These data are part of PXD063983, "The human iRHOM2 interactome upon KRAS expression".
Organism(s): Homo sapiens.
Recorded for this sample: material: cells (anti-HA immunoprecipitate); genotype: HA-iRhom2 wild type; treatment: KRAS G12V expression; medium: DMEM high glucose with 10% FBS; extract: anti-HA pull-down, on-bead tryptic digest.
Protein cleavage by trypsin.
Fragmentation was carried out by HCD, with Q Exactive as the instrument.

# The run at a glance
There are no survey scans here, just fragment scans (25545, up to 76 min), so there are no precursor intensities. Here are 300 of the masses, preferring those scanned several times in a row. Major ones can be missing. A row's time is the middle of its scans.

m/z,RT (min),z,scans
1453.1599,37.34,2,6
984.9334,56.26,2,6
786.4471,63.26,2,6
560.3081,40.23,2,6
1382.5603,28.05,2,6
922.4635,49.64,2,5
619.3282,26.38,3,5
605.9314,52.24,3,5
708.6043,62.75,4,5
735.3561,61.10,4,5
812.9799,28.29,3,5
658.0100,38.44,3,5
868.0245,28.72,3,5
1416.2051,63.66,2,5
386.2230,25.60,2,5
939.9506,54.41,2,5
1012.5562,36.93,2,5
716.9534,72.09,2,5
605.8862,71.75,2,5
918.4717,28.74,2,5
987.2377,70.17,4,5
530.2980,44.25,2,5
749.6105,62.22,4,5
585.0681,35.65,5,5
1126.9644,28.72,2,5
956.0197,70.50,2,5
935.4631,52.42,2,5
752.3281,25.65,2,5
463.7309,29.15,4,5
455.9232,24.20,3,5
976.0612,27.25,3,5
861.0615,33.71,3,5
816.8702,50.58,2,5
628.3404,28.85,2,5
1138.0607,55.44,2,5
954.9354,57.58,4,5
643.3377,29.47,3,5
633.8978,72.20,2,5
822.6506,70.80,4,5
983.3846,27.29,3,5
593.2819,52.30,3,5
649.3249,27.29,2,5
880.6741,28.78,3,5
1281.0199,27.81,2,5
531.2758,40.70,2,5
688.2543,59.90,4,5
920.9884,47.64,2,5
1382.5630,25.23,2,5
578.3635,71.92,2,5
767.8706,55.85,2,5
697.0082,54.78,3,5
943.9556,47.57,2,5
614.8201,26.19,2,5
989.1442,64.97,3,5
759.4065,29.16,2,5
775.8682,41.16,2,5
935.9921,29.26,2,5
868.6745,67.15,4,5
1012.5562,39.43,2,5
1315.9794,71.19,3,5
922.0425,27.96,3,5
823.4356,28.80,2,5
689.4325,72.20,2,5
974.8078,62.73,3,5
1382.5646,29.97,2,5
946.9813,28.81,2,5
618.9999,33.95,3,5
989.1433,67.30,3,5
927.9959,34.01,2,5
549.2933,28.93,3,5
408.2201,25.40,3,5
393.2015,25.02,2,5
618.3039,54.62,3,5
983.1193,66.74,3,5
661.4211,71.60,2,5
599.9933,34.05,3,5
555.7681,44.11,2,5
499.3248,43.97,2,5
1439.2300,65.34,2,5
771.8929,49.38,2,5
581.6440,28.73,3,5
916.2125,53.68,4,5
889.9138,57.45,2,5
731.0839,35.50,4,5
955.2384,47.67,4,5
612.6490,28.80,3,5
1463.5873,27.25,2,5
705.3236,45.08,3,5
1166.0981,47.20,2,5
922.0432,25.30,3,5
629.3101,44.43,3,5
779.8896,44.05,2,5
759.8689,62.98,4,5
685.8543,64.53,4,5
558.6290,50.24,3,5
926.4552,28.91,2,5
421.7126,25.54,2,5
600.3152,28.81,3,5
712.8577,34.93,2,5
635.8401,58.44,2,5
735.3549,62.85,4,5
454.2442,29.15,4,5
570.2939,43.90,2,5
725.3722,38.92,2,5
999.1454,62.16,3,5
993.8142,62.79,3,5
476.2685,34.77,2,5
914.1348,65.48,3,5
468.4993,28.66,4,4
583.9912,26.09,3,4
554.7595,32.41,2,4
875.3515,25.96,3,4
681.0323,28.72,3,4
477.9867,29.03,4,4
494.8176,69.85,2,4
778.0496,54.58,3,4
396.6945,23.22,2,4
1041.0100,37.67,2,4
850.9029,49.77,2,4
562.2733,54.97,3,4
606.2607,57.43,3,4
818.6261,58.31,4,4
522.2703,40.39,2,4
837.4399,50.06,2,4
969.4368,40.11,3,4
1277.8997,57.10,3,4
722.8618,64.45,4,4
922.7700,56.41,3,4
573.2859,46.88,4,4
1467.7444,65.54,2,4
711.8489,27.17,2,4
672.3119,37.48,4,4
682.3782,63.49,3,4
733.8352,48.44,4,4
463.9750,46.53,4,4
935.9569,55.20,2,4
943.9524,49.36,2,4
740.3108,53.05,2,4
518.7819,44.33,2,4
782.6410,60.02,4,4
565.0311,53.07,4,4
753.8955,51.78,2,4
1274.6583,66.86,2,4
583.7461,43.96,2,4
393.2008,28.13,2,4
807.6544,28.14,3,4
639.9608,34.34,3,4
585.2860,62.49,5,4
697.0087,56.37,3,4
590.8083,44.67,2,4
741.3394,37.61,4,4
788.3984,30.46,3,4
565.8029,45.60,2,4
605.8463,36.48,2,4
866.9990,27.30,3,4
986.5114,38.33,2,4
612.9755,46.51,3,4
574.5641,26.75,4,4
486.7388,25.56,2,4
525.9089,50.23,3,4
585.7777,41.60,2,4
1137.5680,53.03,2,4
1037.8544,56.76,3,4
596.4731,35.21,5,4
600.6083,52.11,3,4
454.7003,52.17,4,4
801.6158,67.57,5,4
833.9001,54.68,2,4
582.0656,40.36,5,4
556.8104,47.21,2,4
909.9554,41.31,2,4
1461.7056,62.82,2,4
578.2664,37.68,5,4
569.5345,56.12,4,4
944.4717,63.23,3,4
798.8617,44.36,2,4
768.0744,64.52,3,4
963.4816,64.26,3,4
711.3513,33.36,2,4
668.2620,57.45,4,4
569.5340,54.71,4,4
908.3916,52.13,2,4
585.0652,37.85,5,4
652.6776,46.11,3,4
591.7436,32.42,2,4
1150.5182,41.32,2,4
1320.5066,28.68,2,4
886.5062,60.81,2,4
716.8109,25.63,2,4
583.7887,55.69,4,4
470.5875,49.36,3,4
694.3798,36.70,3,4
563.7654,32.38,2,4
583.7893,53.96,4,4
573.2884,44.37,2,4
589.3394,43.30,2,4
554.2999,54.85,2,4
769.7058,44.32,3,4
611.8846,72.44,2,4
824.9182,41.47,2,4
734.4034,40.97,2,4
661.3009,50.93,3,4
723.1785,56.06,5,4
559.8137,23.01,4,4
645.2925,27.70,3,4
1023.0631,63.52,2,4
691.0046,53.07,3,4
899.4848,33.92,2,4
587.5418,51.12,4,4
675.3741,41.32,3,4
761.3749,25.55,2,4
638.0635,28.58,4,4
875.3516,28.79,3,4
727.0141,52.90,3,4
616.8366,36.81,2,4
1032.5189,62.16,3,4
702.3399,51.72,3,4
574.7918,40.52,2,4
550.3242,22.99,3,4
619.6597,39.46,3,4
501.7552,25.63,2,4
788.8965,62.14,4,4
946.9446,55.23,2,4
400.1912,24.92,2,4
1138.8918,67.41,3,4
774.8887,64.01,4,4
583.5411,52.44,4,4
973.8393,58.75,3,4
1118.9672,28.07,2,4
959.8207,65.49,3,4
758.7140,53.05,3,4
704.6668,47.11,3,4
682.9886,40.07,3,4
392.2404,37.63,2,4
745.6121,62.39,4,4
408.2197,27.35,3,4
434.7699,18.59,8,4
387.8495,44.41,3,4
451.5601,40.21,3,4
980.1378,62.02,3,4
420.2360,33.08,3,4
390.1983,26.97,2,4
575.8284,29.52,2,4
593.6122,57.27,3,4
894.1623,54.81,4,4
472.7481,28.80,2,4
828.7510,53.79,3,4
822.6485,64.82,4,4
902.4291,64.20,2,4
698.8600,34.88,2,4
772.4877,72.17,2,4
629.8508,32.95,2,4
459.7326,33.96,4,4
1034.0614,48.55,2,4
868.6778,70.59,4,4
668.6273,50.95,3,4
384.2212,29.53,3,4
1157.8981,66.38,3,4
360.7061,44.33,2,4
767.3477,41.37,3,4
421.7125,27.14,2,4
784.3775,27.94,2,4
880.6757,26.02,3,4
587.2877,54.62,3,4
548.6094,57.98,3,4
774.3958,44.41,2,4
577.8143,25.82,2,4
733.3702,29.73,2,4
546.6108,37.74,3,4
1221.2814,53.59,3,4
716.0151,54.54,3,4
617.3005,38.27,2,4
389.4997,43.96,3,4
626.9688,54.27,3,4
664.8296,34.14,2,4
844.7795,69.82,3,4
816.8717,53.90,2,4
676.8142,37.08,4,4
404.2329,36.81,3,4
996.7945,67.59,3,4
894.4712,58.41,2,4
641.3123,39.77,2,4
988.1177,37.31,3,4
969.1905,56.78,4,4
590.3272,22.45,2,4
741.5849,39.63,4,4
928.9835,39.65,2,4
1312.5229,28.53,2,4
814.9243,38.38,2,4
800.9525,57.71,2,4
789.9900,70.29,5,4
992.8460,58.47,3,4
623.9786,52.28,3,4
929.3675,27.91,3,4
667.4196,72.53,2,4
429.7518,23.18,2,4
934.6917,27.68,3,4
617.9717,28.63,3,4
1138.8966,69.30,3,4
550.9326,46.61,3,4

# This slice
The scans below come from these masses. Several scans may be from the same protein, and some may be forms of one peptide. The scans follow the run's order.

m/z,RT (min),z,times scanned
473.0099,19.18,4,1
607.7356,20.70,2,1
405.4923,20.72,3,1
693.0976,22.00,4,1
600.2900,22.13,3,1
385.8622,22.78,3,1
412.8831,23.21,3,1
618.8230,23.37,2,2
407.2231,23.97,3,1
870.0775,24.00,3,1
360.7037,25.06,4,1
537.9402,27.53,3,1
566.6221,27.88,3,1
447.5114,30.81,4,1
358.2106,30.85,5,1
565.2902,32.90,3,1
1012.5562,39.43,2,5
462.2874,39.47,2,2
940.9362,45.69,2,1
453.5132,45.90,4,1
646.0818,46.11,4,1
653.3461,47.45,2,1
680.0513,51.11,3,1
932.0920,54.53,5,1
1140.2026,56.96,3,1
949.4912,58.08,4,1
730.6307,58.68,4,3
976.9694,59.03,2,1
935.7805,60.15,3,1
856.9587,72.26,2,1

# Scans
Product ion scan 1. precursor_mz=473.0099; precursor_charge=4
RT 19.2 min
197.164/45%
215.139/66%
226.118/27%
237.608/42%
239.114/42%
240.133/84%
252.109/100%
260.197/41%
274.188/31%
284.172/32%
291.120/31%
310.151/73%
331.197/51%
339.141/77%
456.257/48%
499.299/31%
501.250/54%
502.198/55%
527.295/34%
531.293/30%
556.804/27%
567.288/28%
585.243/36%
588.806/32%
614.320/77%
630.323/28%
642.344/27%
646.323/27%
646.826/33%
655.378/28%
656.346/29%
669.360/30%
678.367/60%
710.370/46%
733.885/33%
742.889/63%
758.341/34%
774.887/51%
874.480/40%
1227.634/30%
Peptide candidates:
1. VKIEKDDSVRPNM[+15.9949]TLK, probability 90%
Source protein: Intermembrane lipid transfer protein VPS13C (VPS13C, Q709C8)
Annotated peaks: 260.20 is y2, 531.29 is y9++, 588.81 is y10++, 646.32 is y11++, 710.37 is y12++, 774.89 is y13++, 655.38 is y6-CH4SO, 556.80 is y10-CH4SO++, 1227.63 is y11-CH4SO, 614.32 is y11-CH4SO++, 678.37 is y12-CH4SO++, 742.89 is y13-CH4SO++, 646.83 is y11++ M+1

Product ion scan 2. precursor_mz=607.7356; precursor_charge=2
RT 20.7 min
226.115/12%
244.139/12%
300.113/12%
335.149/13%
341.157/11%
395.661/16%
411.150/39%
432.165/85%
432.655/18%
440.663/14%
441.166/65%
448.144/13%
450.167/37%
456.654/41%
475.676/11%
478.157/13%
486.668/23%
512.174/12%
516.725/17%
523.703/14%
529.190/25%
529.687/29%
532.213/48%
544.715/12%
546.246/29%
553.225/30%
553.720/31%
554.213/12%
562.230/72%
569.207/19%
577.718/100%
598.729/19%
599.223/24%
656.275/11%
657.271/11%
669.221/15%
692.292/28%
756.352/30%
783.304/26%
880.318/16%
Peptide candidates: none found

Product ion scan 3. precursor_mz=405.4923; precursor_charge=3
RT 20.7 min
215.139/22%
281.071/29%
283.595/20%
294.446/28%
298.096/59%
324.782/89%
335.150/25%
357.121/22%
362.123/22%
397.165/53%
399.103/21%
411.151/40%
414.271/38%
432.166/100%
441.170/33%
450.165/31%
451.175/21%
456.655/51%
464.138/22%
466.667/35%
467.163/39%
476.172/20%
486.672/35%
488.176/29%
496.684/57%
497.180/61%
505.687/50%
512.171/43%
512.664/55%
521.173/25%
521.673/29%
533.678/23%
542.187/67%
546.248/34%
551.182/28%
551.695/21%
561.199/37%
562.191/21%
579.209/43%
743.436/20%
Peptide candidates:
1. LEC[+57.0215]VEPNC[+57.0215]R, carrying a calcium ion in place of two protons (+37.947 Da) at an undetermined site, probability 90%
Source protein: Large ribosomal subunit protein eL42 (RPL36A, P83881) (or a close relative)
Annotated peaks: 335.15 is y2, 546.25 is y4, 357.12 is y5++, 486.67 is y7++, 324.78 is y7+++, 551.18 is y8++, 432.17 is y3-NH3, 542.19 is y8-H2O++, 215.14 is a2

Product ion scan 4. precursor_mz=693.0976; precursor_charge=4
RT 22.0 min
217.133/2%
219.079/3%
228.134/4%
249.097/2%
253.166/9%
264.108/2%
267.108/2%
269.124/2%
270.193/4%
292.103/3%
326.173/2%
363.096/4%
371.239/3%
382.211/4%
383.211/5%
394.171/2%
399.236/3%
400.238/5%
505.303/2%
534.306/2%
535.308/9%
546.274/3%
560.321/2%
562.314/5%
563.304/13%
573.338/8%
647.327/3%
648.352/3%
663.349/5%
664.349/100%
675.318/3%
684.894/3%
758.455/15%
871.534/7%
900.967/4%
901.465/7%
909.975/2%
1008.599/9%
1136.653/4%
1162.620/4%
Peptide candidates:
1. GVAM[+15.9949]NPVEHP[+15.9949]FGGGNHQHIGKPSTIR, probability 15%
2. GVAM[+15.9949]NPVEHPFGGGNH[+15.9949]QHIGKPSTIR, probability 15%
These differ only in where the modification sits.
Source protein: Large ribosomal subunit protein uL2 (RPL8, P62917), if the peptide is right
Annotated peaks under the best match: 573.34 is y5, 758.46 is y7, 871.53 is y8, 1008.60 is y9, 1136.65 is y10, 909.98 is y17++, 228.13 is b3, 270.19 is y2-H2O, 371.24 is y3-H2O, 560.32 is y10-NH3++, 900.97 is y17-H2O++, 901.47 is y17-NH3++, 326.17 is internal PVE

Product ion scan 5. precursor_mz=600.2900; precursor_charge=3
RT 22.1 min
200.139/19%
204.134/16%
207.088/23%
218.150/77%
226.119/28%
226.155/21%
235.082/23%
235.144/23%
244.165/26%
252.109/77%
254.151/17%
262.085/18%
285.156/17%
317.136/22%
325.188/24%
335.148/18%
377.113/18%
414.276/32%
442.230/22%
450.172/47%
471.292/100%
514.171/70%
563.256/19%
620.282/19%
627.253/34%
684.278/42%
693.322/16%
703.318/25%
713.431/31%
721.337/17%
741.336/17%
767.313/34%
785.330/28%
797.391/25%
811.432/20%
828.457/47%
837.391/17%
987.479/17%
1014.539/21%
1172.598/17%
Peptide candidates:
1. HNM[+15.9949]DIGTWDNKGPVAK, probability 99%
Source protein: YTH domain-containing family protein 2 (YTHDF2, Q9Y5A9)
Annotated peaks: 218.15 is y2, 414.28 is y4, 471.29 is y5, 713.43 is y7, 828.46 is y8, 1014.54 is y9, 1172.60 is y11, 252.11 is b2, 514.17 is b4, 627.25 is b5, 684.28 is b6, 785.33 is b7, 200.14 is y2-H2O, 811.43 is y8-NH3, 235.08 is b2-NH3, 335.15 is b3-CH4SO, 450.17 is b4-CH4SO, 563.26 is b5-CH4SO, 620.28 is b6-CH4SO, 767.31 is b7-H2O, 254.15 is internal GPV, 262.09 is internal NM[+15.9949], 325.19 is internal GPVA, 377.11 is internal NM[+15.9949]D

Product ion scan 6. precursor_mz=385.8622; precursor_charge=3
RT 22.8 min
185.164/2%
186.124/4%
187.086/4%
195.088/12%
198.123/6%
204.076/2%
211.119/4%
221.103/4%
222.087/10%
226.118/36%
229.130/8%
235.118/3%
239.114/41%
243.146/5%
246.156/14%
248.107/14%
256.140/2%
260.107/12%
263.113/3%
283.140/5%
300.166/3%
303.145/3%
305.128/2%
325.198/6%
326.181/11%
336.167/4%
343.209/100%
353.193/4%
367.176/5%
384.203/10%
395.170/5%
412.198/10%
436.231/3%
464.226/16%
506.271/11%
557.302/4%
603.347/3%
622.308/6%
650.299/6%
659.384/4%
Peptide candidates:
1. THPQWYPAR, probability 99%
Source protein: Very-long-chain enoyl-CoA reductase (TECR, Q9NZ01)
Annotated peaks: 246.16 is y2, 343.21 is y3, 506.27 is y4, 239.11 is b2, 336.17 is b3, 464.23 is b4, 650.30 is b5, 229.13 is y2-NH3, 325.20 is y3-H2O, 326.18 is y3-NH3, 221.10 is b2-H2O, 211.12 is a2, 436.23 is a4, 622.31 is a5, 198.12 is internal PQ-CO, 226.12 is internal PQ, 235.12 is internal HP, 412.20 is internal PQW

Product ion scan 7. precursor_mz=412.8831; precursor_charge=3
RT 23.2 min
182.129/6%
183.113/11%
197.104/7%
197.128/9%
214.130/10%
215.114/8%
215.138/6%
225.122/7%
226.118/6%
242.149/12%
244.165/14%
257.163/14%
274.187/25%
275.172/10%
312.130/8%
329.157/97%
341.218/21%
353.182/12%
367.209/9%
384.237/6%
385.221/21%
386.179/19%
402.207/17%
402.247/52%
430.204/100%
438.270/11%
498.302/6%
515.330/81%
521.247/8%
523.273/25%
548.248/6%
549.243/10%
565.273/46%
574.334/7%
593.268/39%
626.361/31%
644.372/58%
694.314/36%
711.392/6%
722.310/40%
Peptide candidates:
1. RGDTYELQVR, probability 99%
Source protein: Dolichyl-diphosphooligosaccharide--protein glycosyltransferase subunit MAGT1 (MAGT1, Q9H0U3)
Annotated peaks: 274.19 is y2, 402.25 is y3, 515.33 is y4, 644.37 is y5, 214.13 is b2, 329.16 is b3, 430.20 is b4, 593.27 is b5, 722.31 is b6, 257.16 is y2-NH3, 384.24 is y3-H2O, 385.22 is y3-NH3, 498.30 is y4-NH3, 626.36 is y5-H2O, 197.10 is b2-NH3, 312.13 is b3-NH3, 402.21 is a4, 565.27 is a5, 694.31 is a6, 242.15 is internal LQ, 341.22 is internal LQV

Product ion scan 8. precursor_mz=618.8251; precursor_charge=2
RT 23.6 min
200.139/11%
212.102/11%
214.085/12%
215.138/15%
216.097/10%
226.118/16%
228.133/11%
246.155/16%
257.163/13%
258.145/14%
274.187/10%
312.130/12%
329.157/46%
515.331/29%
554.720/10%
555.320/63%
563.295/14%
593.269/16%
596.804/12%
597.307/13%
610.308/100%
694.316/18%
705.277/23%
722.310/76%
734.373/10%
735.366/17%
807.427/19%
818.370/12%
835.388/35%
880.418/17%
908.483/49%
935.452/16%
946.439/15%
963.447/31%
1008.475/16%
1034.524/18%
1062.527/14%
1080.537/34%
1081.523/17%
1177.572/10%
Same neutral mass as scan 7, in a different charge state and at about the same time. The peaks in common include scan 7's b3, b5, b6, y2 and y4.
Peptide candidates:
1. RGDTYELQVR, probability 99%
Source protein: Dolichyl-diphosphooligosaccharide--protein glycosyltransferase subunit MAGT1 (MAGT1, Q9H0U3)
Annotated peaks: 274.19 is y2, 515.33 is y4, 807.43 is y6, 908.48 is y7, 1080.54 is y9, 329.16 is b3, 593.27 is b5, 722.31 is b6, 835.39 is b7, 963.45 is b8, 1062.53 is b9, 257.16 is y2-NH3, 312.13 is b3-NH3, 705.28 is b6-NH3, 818.37 is b7-NH3, 946.44 is b8-NH3, 694.32 is a6, 935.45 is a8, 1034.52 is a9, 610.31 is prec-NH3++, 200.14 is internal QV-CO, 228.13 is internal QV

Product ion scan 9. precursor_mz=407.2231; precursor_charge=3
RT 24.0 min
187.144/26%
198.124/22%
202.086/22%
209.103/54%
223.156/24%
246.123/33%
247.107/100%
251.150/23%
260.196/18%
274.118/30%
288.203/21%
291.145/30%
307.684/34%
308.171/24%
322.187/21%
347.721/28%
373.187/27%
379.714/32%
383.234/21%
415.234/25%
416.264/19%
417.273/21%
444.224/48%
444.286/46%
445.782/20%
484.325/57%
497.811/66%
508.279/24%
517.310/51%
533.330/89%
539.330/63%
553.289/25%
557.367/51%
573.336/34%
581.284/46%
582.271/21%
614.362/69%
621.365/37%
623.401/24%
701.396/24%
Peptide candidates:
1. QYVAHIM[+15.9949]TLK, probability 99%
Source protein: Intermembrane lipid transfer protein VPS13C (VPS13C, Q709C8)
Annotated peaks: 260.20 is y2, 508.28 is y4, 621.37 is y5, 379.71 is y6++, 415.23 is y7++, 557.37 is y5-CH4SO, 383.23 is y7-CH4SO++, 274.12 is b2-H2O, 373.19 is b3-H2O, 444.22 is b4-H2O, 581.28 is b5-H2O, 582.27 is b5-NH3, 291.15 is b5-H2O++, 308.17 is internal VAH, 322.19 is internal AHI

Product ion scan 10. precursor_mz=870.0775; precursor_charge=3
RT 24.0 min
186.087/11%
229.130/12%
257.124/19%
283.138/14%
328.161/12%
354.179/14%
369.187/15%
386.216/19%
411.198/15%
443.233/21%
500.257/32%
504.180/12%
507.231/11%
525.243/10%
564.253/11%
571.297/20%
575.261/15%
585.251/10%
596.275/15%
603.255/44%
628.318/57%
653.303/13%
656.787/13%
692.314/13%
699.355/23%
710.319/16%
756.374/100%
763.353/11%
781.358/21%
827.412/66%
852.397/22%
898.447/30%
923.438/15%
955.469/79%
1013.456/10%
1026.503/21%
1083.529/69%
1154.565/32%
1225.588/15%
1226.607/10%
Peptide candidates:
1. VAC[+57.0215]SGGAPGAGGAGGAGGAAAGAGAAGAGAGGPGGR, probability 90%
Source protein: Frizzled-8 (FZD8, Q9H461)
Annotated peaks: 386.22 is y4, 443.23 is y5, 500.26 is y6, 571.30 is y7, 628.32 is y8, 699.36 is y9, 756.37 is y10, 827.41 is y11, 898.45 is y12, 955.47 is y13, 1026.50 is y14, 1083.53 is y15, 1154.57 is y16, 1225.59 is y17, 603.26 is b7, 1013.46 is b13, 369.19 is y4-NH3, 585.25 is b7-H2O, 575.26 is a7, 186.09 is internal GGA, 257.12 is internal AGGA, 283.14 is internal GGAP, 411.20 is internal PGAGGA

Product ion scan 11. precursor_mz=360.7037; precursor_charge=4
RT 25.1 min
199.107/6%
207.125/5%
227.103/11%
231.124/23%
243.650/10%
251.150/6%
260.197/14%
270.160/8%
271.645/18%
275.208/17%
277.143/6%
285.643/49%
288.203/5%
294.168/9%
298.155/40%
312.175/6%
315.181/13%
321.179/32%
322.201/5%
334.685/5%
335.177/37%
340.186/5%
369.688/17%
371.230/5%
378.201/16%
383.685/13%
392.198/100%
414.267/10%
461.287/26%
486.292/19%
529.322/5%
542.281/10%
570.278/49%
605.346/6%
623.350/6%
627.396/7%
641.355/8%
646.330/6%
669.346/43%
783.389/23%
Peptide candidates:
1. HRFEVNPVWKK, probability 99%
Source protein: CTP synthase 1 (CTPS1, P17812)
Annotated peaks: 275.21 is y2, 461.29 is y3, 294.17 is b2, 570.28 is b4, 285.64 is b4++, 669.35 is b5, 335.18 is b5++, 783.39 is b6, 392.20 is b6++, 277.14 is b2-NH3, 383.69 is b6-NH3++, 542.28 is a4, 641.36 is a5, 315.18 is internal WK

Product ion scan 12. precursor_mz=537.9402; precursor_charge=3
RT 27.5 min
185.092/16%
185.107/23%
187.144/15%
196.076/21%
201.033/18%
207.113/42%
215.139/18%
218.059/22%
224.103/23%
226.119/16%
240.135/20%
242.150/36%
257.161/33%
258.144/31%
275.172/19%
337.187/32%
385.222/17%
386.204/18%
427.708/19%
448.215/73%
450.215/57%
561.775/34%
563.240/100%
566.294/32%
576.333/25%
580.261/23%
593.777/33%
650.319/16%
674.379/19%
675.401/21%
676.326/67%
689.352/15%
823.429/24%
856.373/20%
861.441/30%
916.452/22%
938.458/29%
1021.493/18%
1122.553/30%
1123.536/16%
Peptide candidates:
1. GLAAITM[+15.9949]DKEYQQK, probability 99%
Source protein: Intermembrane lipid transfer protein VPS13C (VPS13C, Q709C8)
Annotated peaks: 275.17 is y2, 566.29 is y4, 823.43 is y6, 938.46 is y7, 593.78 is y9++, 650.32 is y10++, 242.15 is b3, 257.16 is y2-H2O, 258.14 is y2-NH3, 385.22 is y3-H2O, 386.20 is y3-NH3, 1021.49 is y8-CH4SO, 561.78 is y9-CH4SO++

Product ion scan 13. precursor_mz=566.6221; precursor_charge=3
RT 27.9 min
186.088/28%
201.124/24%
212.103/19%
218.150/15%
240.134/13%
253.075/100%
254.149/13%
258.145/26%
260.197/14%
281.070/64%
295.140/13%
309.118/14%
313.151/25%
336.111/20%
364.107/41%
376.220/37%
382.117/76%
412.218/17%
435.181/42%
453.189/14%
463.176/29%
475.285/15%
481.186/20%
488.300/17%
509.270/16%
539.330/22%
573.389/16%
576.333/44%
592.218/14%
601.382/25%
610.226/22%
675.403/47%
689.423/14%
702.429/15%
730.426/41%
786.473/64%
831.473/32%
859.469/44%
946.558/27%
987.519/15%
Peptide candidates:
1. C[+39.9949]HTVESSKPNTLTLK, probability 75%
Source protein: Motile sperm domain-containing protein 2 (MOSPD2, Q8NHP6), if the peptide is right
Annotated peaks: 260.20 is y2, 689.42 is y6, 786.47 is y7, 281.07 is b2, 382.12 is b3, 481.19 is b4, 610.23 is b5, 364.11 is b3-H2O, 463.18 is b4-H2O, 592.22 is b5-H2O, 253.08 is a2, 453.19 is a4, 295.14 is internal PNT-H2O, 313.15 is internal PNT

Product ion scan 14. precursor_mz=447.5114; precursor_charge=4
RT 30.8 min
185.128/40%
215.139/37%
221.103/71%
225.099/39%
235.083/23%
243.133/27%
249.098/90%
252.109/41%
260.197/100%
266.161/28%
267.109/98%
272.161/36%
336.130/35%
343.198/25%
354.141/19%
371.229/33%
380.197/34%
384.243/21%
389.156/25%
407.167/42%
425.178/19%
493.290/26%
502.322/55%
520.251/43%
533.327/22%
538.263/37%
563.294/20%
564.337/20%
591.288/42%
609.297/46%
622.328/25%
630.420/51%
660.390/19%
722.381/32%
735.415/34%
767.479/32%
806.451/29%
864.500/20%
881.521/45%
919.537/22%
Peptide candidates:
1. ALEHSALAINHKLEIK, probability 99%
Source protein: CTP synthase 1 (CTPS1, P17812)
Annotated peaks: 260.20 is y2, 502.32 is y4, 630.42 is y5, 767.48 is y6, 384.24 is y6++, 881.52 is y7, 533.33 is y9++, 185.13 is b2, 538.26 is b5, 609.30 is b6, 722.38 is b7, 371.23 is y3-H2O, 864.50 is y7-NH3, 660.39 is y12-NH3++, 520.25 is b5-H2O, 591.29 is b6-H2O, 215.14 is internal LE-CO, 225.10 is internal HS, 243.13 is internal LE, 249.10 is internal EH-H2O, 252.11 is internal NH, 266.16 is internal HK, 267.11 is internal EH, 272.16 is internal SAL, 336.13 is internal EHS-H2O, 343.20 is internal SALA, 354.14 is internal EHS, 425.18 is internal EHSA, 493.29 is internal INHK

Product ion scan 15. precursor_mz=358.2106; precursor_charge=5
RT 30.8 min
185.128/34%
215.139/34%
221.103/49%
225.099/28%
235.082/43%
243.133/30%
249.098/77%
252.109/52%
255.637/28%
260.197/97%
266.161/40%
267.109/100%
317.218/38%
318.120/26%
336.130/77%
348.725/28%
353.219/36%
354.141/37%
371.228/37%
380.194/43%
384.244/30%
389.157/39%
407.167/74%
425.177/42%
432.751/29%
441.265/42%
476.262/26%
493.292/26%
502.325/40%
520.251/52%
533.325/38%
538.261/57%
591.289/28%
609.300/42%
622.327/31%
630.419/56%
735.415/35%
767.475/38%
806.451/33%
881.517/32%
The same neutral mass as scan 14, at another charge and at about the same time. Shared peaks include that scan's b6, y2, y4, y5, y6, y6++, y7 and y9++.
Peptide candidates:
1. ALEHSALAINHKLEIK, probability 99%
Source protein: CTP synthase 1 (CTPS1, P17812)
Annotated peaks: 260.20 is y2, 502.33 is y4, 630.42 is y5, 767.48 is y6, 384.24 is y6++, 881.52 is y7, 441.27 is y7++, 533.33 is y9++, 185.13 is b2, 538.26 is b5, 609.30 is b6, 371.23 is y3-H2O, 432.75 is y7-NH3++, 520.25 is b5-H2O, 591.29 is b6-H2O, 336.13 is internal EHS-H2O, 354.14 is internal EHS, 380.19 is internal LEH, 425.18 is internal EHSA, 493.29 is internal INHK

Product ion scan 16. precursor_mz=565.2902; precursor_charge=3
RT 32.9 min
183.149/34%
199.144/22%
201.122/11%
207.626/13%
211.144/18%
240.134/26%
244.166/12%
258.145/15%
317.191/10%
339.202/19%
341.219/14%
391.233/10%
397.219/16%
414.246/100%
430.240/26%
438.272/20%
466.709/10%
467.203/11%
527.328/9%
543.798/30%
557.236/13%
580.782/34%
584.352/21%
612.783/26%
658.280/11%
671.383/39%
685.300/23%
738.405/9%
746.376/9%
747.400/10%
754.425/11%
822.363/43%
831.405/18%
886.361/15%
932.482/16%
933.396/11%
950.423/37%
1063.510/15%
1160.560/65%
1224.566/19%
Peptide candidates:
1. KYVLNEEM[+15.9949]SGLPAAR, probability 99%
Source protein: Fatty acyl-CoA reductase 1 (FAR1, Q8WVX9)
Annotated peaks: 317.19 is y3, 414.25 is y4, 207.63 is y4++, 527.33 is y5, 584.35 is y6, 671.38 is y7, 391.23 is b3, 747.40 is b6, 397.22 is y4-NH3, 754.43 is y8-CH4SO, 240.13 is internal PAA, 258.15 is internal SGL, 339.20 is internal GLPA

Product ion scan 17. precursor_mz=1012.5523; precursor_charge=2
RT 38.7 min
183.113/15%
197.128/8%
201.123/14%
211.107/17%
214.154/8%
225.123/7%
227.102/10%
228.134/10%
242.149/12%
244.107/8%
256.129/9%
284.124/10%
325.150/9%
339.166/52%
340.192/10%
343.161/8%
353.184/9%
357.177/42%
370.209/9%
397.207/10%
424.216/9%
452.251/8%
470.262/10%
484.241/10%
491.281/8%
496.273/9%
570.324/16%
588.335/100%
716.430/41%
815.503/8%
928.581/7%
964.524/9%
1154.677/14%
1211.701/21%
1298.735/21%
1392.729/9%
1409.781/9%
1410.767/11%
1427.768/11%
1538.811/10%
Peptide candidates: unassigned

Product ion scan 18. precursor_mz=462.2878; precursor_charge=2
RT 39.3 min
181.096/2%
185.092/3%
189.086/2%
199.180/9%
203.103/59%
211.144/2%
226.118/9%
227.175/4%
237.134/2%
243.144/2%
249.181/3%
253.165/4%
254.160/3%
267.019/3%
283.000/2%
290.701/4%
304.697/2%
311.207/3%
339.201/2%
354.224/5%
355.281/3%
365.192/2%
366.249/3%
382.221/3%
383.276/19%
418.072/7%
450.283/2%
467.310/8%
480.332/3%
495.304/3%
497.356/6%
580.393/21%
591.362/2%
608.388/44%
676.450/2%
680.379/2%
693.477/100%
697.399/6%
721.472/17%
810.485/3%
Peptide candidates:
1. LLRPQLPS, probability 99%
Source protein: Intermembrane lipid transfer protein VPS13C (VPS13C, Q709C8)
Annotated peaks: 203.10 is y2, 697.40 is y6, 810.49 is y7, 227.18 is b2, 383.28 is b3, 480.33 is b4, 608.39 is b5, 304.70 is b5++, 721.47 is b6, 185.09 is y2-H2O, 680.38 is y6-NH3, 366.25 is b3-NH3, 591.36 is b5-NH3, 199.18 is a2, 355.28 is a3, 580.39 is a5, 693.48 is a6, 211.14 is internal LP, 226.12 is internal PQ, 254.16 is internal RP, 339.20 is internal PQL, 382.22 is internal RPQ, 495.30 is internal LRPQ

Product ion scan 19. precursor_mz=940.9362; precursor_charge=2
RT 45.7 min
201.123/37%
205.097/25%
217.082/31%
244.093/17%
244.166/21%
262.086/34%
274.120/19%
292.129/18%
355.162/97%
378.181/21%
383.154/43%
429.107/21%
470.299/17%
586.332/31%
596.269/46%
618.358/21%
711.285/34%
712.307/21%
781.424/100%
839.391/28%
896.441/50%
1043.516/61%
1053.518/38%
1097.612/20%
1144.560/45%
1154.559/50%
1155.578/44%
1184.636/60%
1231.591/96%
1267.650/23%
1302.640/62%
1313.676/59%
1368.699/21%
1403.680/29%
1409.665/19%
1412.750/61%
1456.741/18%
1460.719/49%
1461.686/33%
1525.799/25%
Peptide candidates:
1. GFSEGTASTFDYSLKDR, probability 99%
Source protein: Intermembrane lipid transfer protein VPS13C (VPS13C, Q709C8)
Annotated peaks: 618.36 is y5, 781.42 is y6, 896.44 is y7, 1043.52 is y8, 1144.56 is y9, 1231.59 is y10, 1302.64 is y11, 1403.68 is y12, 1460.72 is y13, 205.10 is b2, 292.13 is b3, 274.12 is b3-H2O

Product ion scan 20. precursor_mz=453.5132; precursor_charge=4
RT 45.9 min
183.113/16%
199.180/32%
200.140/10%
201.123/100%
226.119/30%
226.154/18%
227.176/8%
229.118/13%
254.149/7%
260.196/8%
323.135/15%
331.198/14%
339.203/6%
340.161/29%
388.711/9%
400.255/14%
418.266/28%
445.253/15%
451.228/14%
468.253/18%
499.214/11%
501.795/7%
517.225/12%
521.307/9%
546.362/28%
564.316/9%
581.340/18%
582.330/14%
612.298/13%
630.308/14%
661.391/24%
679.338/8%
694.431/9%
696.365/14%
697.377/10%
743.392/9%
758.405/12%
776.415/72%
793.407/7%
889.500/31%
Peptide candidates:
1. DLKPQNLLIDDKGTIK, probability 99%
Source protein: Cyclin-dependent kinase 1 (CDK1, P06493)
Annotated peaks: 260.20 is y2, 418.27 is y4, 546.36 is y5, 661.39 is y6, 331.20 is y6++, 776.42 is y7, 388.71 is y7++, 889.50 is y8, 445.25 is y8++, 501.80 is y9++, 229.12 is b2, 582.33 is b5, 696.37 is b6, 400.26 is y4-H2O, 758.41 is y7-H2O, 339.20 is b3-H2O, 564.32 is b5-H2O, 679.34 is b6-NH3, 201.12 is a2, 199.18 is internal LL-CO, 226.12 is internal PQ, 226.15 is internal KP, 227.18 is internal LL, 340.16 is internal PQN, 468.25 is internal KPQN

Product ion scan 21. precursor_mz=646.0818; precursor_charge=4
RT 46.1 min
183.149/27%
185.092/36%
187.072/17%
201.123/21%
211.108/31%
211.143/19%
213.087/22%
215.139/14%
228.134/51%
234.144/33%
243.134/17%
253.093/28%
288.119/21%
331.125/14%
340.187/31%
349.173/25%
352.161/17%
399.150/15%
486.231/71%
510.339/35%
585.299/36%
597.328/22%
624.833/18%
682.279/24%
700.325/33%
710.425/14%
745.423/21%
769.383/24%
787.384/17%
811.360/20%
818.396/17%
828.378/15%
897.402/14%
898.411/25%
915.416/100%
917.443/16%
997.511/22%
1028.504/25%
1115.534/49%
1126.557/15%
Peptide candidates:
1. VQETGEIKEPLEISISQDVHDSK, probability 90%
Source protein: Intermembrane lipid transfer protein VPS13C (VPS13C, Q709C8)
Annotated peaks: 234.14 is y2, 349.17 is y3, 486.23 is y4, 585.30 is y5, 700.33 is y6, 828.38 is y7, 915.42 is y8, 1028.50 is y9, 1115.53 is y10, 228.13 is b2, 811.36 is y7-NH3, 897.40 is y8-H2O, 211.11 is b2-NH3, 183.15 is internal PL-CO, 187.07 is internal GE, 201.12 is internal IS, 211.14 is internal PL, 215.14 is internal EI-CO, 243.13 is internal EI, 253.09 is internal HD, 288.12 is internal ETG, 331.13 is internal SQD, 340.19 is internal EPL, 352.16 is internal DVH

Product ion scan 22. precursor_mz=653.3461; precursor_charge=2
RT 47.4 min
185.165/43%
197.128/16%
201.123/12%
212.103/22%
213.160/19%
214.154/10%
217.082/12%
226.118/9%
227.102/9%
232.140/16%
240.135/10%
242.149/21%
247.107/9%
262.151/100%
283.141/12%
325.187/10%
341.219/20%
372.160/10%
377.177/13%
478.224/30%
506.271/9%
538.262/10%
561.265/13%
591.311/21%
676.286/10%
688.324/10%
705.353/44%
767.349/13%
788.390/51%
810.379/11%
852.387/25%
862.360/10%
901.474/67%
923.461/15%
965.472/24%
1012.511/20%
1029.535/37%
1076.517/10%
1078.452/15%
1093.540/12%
Peptide candidates:
1. VLQLM[+15.9949]NLTDSR, probability 99%
Source protein: Exportin-7 (XPO7, Q9UIA9)
Annotated peaks: 262.15 is y2, 377.18 is y3, 478.22 is y4, 591.31 is y5, 705.35 is y6, 852.39 is y7, 965.47 is y8, 1093.54 is y9, 213.16 is b2, 341.22 is b3, 688.32 is y6-NH3, 788.39 is y7-CH4SO, 901.47 is y8-CH4SO, 1029.54 is y9-CH4SO, 538.26 is y9-H2O++, 185.17 is a2, 214.15 is internal LQ-CO, 217.08 is internal TD, 242.15 is internal LQ

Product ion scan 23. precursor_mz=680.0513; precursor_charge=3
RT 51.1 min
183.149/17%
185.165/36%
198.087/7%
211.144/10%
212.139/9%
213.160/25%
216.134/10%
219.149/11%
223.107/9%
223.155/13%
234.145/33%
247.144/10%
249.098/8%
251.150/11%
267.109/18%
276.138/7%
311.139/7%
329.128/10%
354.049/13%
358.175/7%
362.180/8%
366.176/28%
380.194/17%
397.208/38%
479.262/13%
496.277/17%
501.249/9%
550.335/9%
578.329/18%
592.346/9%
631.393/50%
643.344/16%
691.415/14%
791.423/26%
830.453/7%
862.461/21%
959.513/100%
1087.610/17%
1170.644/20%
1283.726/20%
Peptide candidates:
1. IVVEHIIM[+15.9949]KPAC[+57.0215]PLFVR, probability 99%
Source protein: Transmembrane protein 33 (TMEM33, P57088)
Annotated peaks: 631.39 is y5, 791.42 is y6, 862.46 is y7, 959.51 is y8, 1087.61 is y9, 213.16 is b2, 578.33 is b5, 691.42 is b6, 1170.64 is y10-CH4SO, 1283.73 is y11-CH4SO, 185.17 is a2, 550.34 is a5, 183.15 is internal PL-CO, 211.14 is internal PL, 219.15 is internal FV-CO, 223.16 is internal HI-CO, 247.14 is internal FV, 249.10 is internal EH-H2O, 251.15 is internal HI, 267.11 is internal EH, 276.14 is internal M[+15.9949]K, 329.13 is internal PAC[+57.0215], 362.18 is internal EHI-H2O, 366.18 is internal VEH, 380.19 is internal EHI, 479.26 is internal VEHI

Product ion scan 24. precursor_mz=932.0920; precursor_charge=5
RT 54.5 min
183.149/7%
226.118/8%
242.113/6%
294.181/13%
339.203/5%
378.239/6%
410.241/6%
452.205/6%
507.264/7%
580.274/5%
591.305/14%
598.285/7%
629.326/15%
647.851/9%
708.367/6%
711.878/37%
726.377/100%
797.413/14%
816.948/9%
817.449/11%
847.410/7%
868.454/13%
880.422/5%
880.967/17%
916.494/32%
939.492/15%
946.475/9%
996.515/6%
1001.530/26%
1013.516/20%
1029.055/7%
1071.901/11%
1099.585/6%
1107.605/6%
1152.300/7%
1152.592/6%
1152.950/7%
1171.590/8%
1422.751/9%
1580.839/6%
Peptide candidates:
1. DGGAEPEVATVRVSIAVLDVNDNRPAIHVLFLTEGGVARVSEGAR, probability 25%
Annotated peaks: 1001.53 is y10, 1152.59 is b23-H2O++

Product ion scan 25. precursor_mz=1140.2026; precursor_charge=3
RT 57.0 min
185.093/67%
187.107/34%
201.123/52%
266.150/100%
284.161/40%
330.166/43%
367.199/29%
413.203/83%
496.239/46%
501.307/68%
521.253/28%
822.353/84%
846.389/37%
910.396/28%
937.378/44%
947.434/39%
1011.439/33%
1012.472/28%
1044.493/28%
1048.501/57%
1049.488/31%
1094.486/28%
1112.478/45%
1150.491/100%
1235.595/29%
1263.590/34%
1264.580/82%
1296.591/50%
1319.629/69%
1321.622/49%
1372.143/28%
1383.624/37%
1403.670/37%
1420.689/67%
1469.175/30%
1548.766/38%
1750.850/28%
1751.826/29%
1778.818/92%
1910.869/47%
Peptide candidates:
1. SLPSVETLGC[+57.0215]TSVIC[+57.0215]SDKTGTLTTNQM[+15.9949]SVC[+57.0215]R, probability 90%
Source protein: Sarcoplasmic/endoplasmic reticulum calcium ATPase 2 (ATP2A2, P16615) (or a close relative)
Annotated peaks: 521.25 is y4, 910.40 is y7, 1011.44 is y8, 1112.48 is y9, 1383.62 is y12, 1296.59 is y23++, 1403.67 is y25++, 201.12 is b2, 1044.49 is b10, 846.39 is y7-CH4SO, 947.43 is y8-CH4SO, 1094.49 is y9-H2O, 1420.69 is y13-CH4SO, 1750.85 is y16-CH4SO, 1910.87 is y17-CH4SO, 1264.58 is y23-CH4SO++, 367.20 is b4-H2O, 266.15 is internal PSV-H2O, 284.16 is internal PSV, 330.17 is internal VET, 413.20 is internal PSVE

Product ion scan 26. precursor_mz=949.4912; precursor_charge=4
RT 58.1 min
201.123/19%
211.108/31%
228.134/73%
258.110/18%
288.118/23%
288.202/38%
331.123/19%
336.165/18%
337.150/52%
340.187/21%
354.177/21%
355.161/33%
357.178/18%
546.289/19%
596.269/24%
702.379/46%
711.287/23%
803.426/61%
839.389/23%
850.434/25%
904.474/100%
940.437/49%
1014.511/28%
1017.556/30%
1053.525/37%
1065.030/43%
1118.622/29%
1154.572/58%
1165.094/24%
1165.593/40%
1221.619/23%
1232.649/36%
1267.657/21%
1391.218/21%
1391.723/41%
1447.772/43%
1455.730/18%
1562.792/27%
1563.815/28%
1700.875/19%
Relative to scan 21, this peptide measures about 1213.64 Da heavier. Recurring here: scan 21's b2. Moved by the same mass: that scan's y2 to 1447.77 (y13 here), y3 to 1562.79 (y14 here).
Peptide candidates:
1. VQETGEIKEPLEISISQDVHDSKNTLTTGVEEIR, probability 99%
Source protein: Intermembrane lipid transfer protein VPS13C (VPS13C, Q709C8)
Annotated peaks: 288.20 is y2, 546.29 is y4, 702.38 is y6, 803.43 is y7, 904.47 is y8, 1017.56 is y9, 1232.65 is y11, 1447.77 is y13, 1562.79 is y14, 850.43 is y15++, 1065.03 is y19++, 1165.09 is y21++, 1221.62 is y22++, 1391.22 is y25++, 1455.73 is y26++, 228.13 is b2, 357.18 is b3, 1014.51 is b9, 211.11 is b2-NH3, 201.12 is internal IS, 258.11 is internal QE, 288.12 is internal ETG, 331.12 is internal SQD, 340.19 is internal EPL, 1165.59 is y21++ M+1, 1391.72 is y25++ M+1

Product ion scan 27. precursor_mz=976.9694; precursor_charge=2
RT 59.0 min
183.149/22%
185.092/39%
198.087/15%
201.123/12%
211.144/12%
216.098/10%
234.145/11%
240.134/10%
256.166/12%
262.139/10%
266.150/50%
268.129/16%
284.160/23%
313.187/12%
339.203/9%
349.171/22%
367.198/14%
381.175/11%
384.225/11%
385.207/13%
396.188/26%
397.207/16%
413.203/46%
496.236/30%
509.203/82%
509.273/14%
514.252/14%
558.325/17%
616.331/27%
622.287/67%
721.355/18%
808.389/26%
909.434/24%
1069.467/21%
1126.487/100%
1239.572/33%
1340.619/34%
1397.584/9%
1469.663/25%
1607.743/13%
Peptide candidates:
1. SLPSVETLGC[+57.0215]TSVIC[+57.0215]SDK, probability 99%
Source protein: Sarcoplasmic/endoplasmic reticulum calcium ATPase 2 (ATP2A2, P16615) (or a close relative)
Annotated peaks: 262.14 is y2, 349.17 is y3, 509.20 is y4, 622.29 is y5, 721.36 is y6, 808.39 is y7, 909.43 is y8, 1069.47 is y9, 1126.49 is y10, 1239.57 is y11, 1340.62 is y12, 1469.66 is y13, 201.12 is b2, 385.21 is b4, 367.20 is b4-H2O, 183.15 is internal LP-CO, 185.09 is internal PS, 211.14 is internal LP, 266.15 is internal PSV-H2O, 284.16 is internal PSV, 413.20 is internal PSVE, 514.25 is internal PSVET

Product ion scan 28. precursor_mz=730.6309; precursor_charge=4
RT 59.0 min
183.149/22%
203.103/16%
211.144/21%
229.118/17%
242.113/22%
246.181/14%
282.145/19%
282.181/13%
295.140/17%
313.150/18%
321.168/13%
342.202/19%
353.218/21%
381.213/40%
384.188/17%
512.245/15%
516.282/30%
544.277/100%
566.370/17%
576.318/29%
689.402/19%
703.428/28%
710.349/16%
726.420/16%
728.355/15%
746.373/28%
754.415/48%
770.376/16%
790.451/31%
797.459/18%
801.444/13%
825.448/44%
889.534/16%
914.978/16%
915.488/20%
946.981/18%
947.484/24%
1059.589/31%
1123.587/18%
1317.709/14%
Peptide candidates: unknown

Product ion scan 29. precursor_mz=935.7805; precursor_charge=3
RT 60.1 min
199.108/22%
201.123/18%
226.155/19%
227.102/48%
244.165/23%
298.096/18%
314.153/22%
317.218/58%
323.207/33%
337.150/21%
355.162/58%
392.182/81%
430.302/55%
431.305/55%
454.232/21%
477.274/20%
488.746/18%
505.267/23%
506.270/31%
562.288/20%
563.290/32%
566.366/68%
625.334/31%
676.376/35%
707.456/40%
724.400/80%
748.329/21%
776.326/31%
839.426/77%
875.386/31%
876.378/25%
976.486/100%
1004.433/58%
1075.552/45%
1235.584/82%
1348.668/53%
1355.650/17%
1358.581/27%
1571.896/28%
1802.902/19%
Peptide candidates:
1. ISMFC[+57.0215]HVEPEQVIC[+57.0215]VHDVSSIYR, probability 99%
Source protein: CTP synthase 1 (CTPS1, P17812)
Annotated peaks: 625.33 is y5, 724.40 is y6, 839.43 is y7, 976.49 is y8, 488.75 is y8++, 1075.55 is y9, 1235.58 is y10, 1348.67 is y11, 201.12 is b2, 776.33 is b6, 875.39 is b7, 1004.43 is b8, 1358.58 is b11, 314.15 is b3-H2O, 748.33 is a6, 199.11 is internal EP-CO, 227.10 is internal EP, 298.10 is internal C[+57.0215]H, 337.15 is internal PEQ-H2O, 355.16 is internal PEQ, 454.23 is internal PEQV

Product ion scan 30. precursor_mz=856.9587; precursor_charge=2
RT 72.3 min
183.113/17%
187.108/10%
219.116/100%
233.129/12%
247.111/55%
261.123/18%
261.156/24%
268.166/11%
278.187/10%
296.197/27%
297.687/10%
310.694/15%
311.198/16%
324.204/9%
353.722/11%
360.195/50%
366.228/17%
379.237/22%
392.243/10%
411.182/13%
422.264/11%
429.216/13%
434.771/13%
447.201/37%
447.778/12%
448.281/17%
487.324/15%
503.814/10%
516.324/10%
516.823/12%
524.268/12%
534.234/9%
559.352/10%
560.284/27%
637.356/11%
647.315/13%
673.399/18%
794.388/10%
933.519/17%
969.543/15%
Peptide candidates:
1. M[+15.9949]VLSVFSPYWLINK, probability 90%
Source protein: Intermembrane lipid transfer protein VPS13C (VPS13C, Q709C8)
Annotated peaks: 261.16 is y2, 487.32 is y4, 673.40 is y5, 933.52 is y7, 247.11 is b2, 360.20 is b3, 183.11 is b2-CH4SO, 296.20 is b3-CH4SO, 429.22 is b4-H2O, 219.12 is a2, 447.20 is internal PYW, 534.23 is internal SPYW, 560.28 is internal PYWL

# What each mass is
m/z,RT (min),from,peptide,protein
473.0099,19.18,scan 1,VKIEKDDSVRPNM[+15.9949]TLK,VPS13C
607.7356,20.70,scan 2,unlabelled,-
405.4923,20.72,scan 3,"LEC[+57.0215]VEPNC[+57.0215]R plus a calcium ion in place of two protons (+37.947 Da), site not determined",RPL36A (or a close relative)
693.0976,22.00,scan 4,GVAM[+15.9949]NPVEHP[+15.9949]FGGGNHQHIGKPSTIR (only a guess),"RPL8, if the peptide is right"
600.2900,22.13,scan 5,HNM[+15.9949]DIGTWDNKGPVAK,YTHDF2
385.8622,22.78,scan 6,THPQWYPAR,TECR
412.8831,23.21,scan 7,RGDTYELQVR,MAGT1
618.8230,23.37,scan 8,RGDTYELQVR,MAGT1
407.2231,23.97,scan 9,QYVAHIM[+15.9949]TLK,VPS13C
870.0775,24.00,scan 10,VAC[+57.0215]SGGAPGAGGAGGAGGAAAGAGAAGAGAGGPGGR,FZD8
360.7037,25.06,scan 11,HRFEVNPVWKK,CTPS1
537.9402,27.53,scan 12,GLAAITM[+15.9949]DKEYQQK,VPS13C
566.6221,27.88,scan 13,C[+39.9949]HTVESSKPNTLTLK (uncertain),"MOSPD2, if the peptide is right"
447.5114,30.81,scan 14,ALEHSALAINHKLEIK,CTPS1
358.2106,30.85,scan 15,ALEHSALAINHKLEIK,CTPS1
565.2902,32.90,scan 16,KYVLNEEM[+15.9949]SGLPAAR,FAR1
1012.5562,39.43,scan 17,unlabelled,-
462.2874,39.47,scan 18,LLRPQLPS,VPS13C
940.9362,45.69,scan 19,GFSEGTASTFDYSLKDR,VPS13C
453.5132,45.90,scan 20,DLKPQNLLIDDKGTIK,CDK1
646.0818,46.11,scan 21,VQETGEIKEPLEISISQDVHDSK,VPS13C
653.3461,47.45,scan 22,VLQLM[+15.9949]NLTDSR,XPO7
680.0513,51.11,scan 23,IVVEHIIM[+15.9949]KPAC[+57.0215]PLFVR,TMEM33
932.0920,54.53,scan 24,DGGAEPEVATVRVSIAVLDVNDNRPAIHVLFLTEGGVARVSEGAR (only a guess),-
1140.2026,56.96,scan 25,SLPSVETLGC[+57.0215]TSVIC[+57.0215]SDKTGTLTTNQM[+15.9949]SVC[+57.0215]R,ATP2A2 (or a close relative)
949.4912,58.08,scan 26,VQETGEIKEPLEISISQDVHDSKNTLTTGVEEIR,VPS13C
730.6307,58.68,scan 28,unlabelled,-
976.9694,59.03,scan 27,SLPSVETLGC[+57.0215]TSVIC[+57.0215]SDK,ATP2A2 (or a close relative)
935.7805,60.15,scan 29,ISMFC[+57.0215]HVEPEQVIC[+57.0215]VHDVSSIYR,CTPS1
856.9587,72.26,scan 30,M[+15.9949]VLSVFSPYWLINK,VPS13C

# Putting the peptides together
- Scans 1, 9, 12, 18, 19, 21, 26 and 30: 8 peptides of Intermembrane lipid transfer protein VPS13C (VPS13C, Q709C8). These scans cover residues 526-535, 1385-1418, 2091-2106, 2405-2421, 2764-2777, 3488-3501 and 3746-3753 of its 3753 residues.
- Scans 11, 14, 15 and 29: 3 peptides of CTP synthase 1 (CTPS1, P17812). These scans cover residues 230-252, 320-335 and 480-490 of its 591 residues.
- Scans 25 and 27: 2 peptides of Sarcoplasmic/endoplasmic reticulum calcium ATPase 2 (ATP2A2, P16615). These scans cover residues 335-365 of its 1042 residues. Each could also come from a close relative.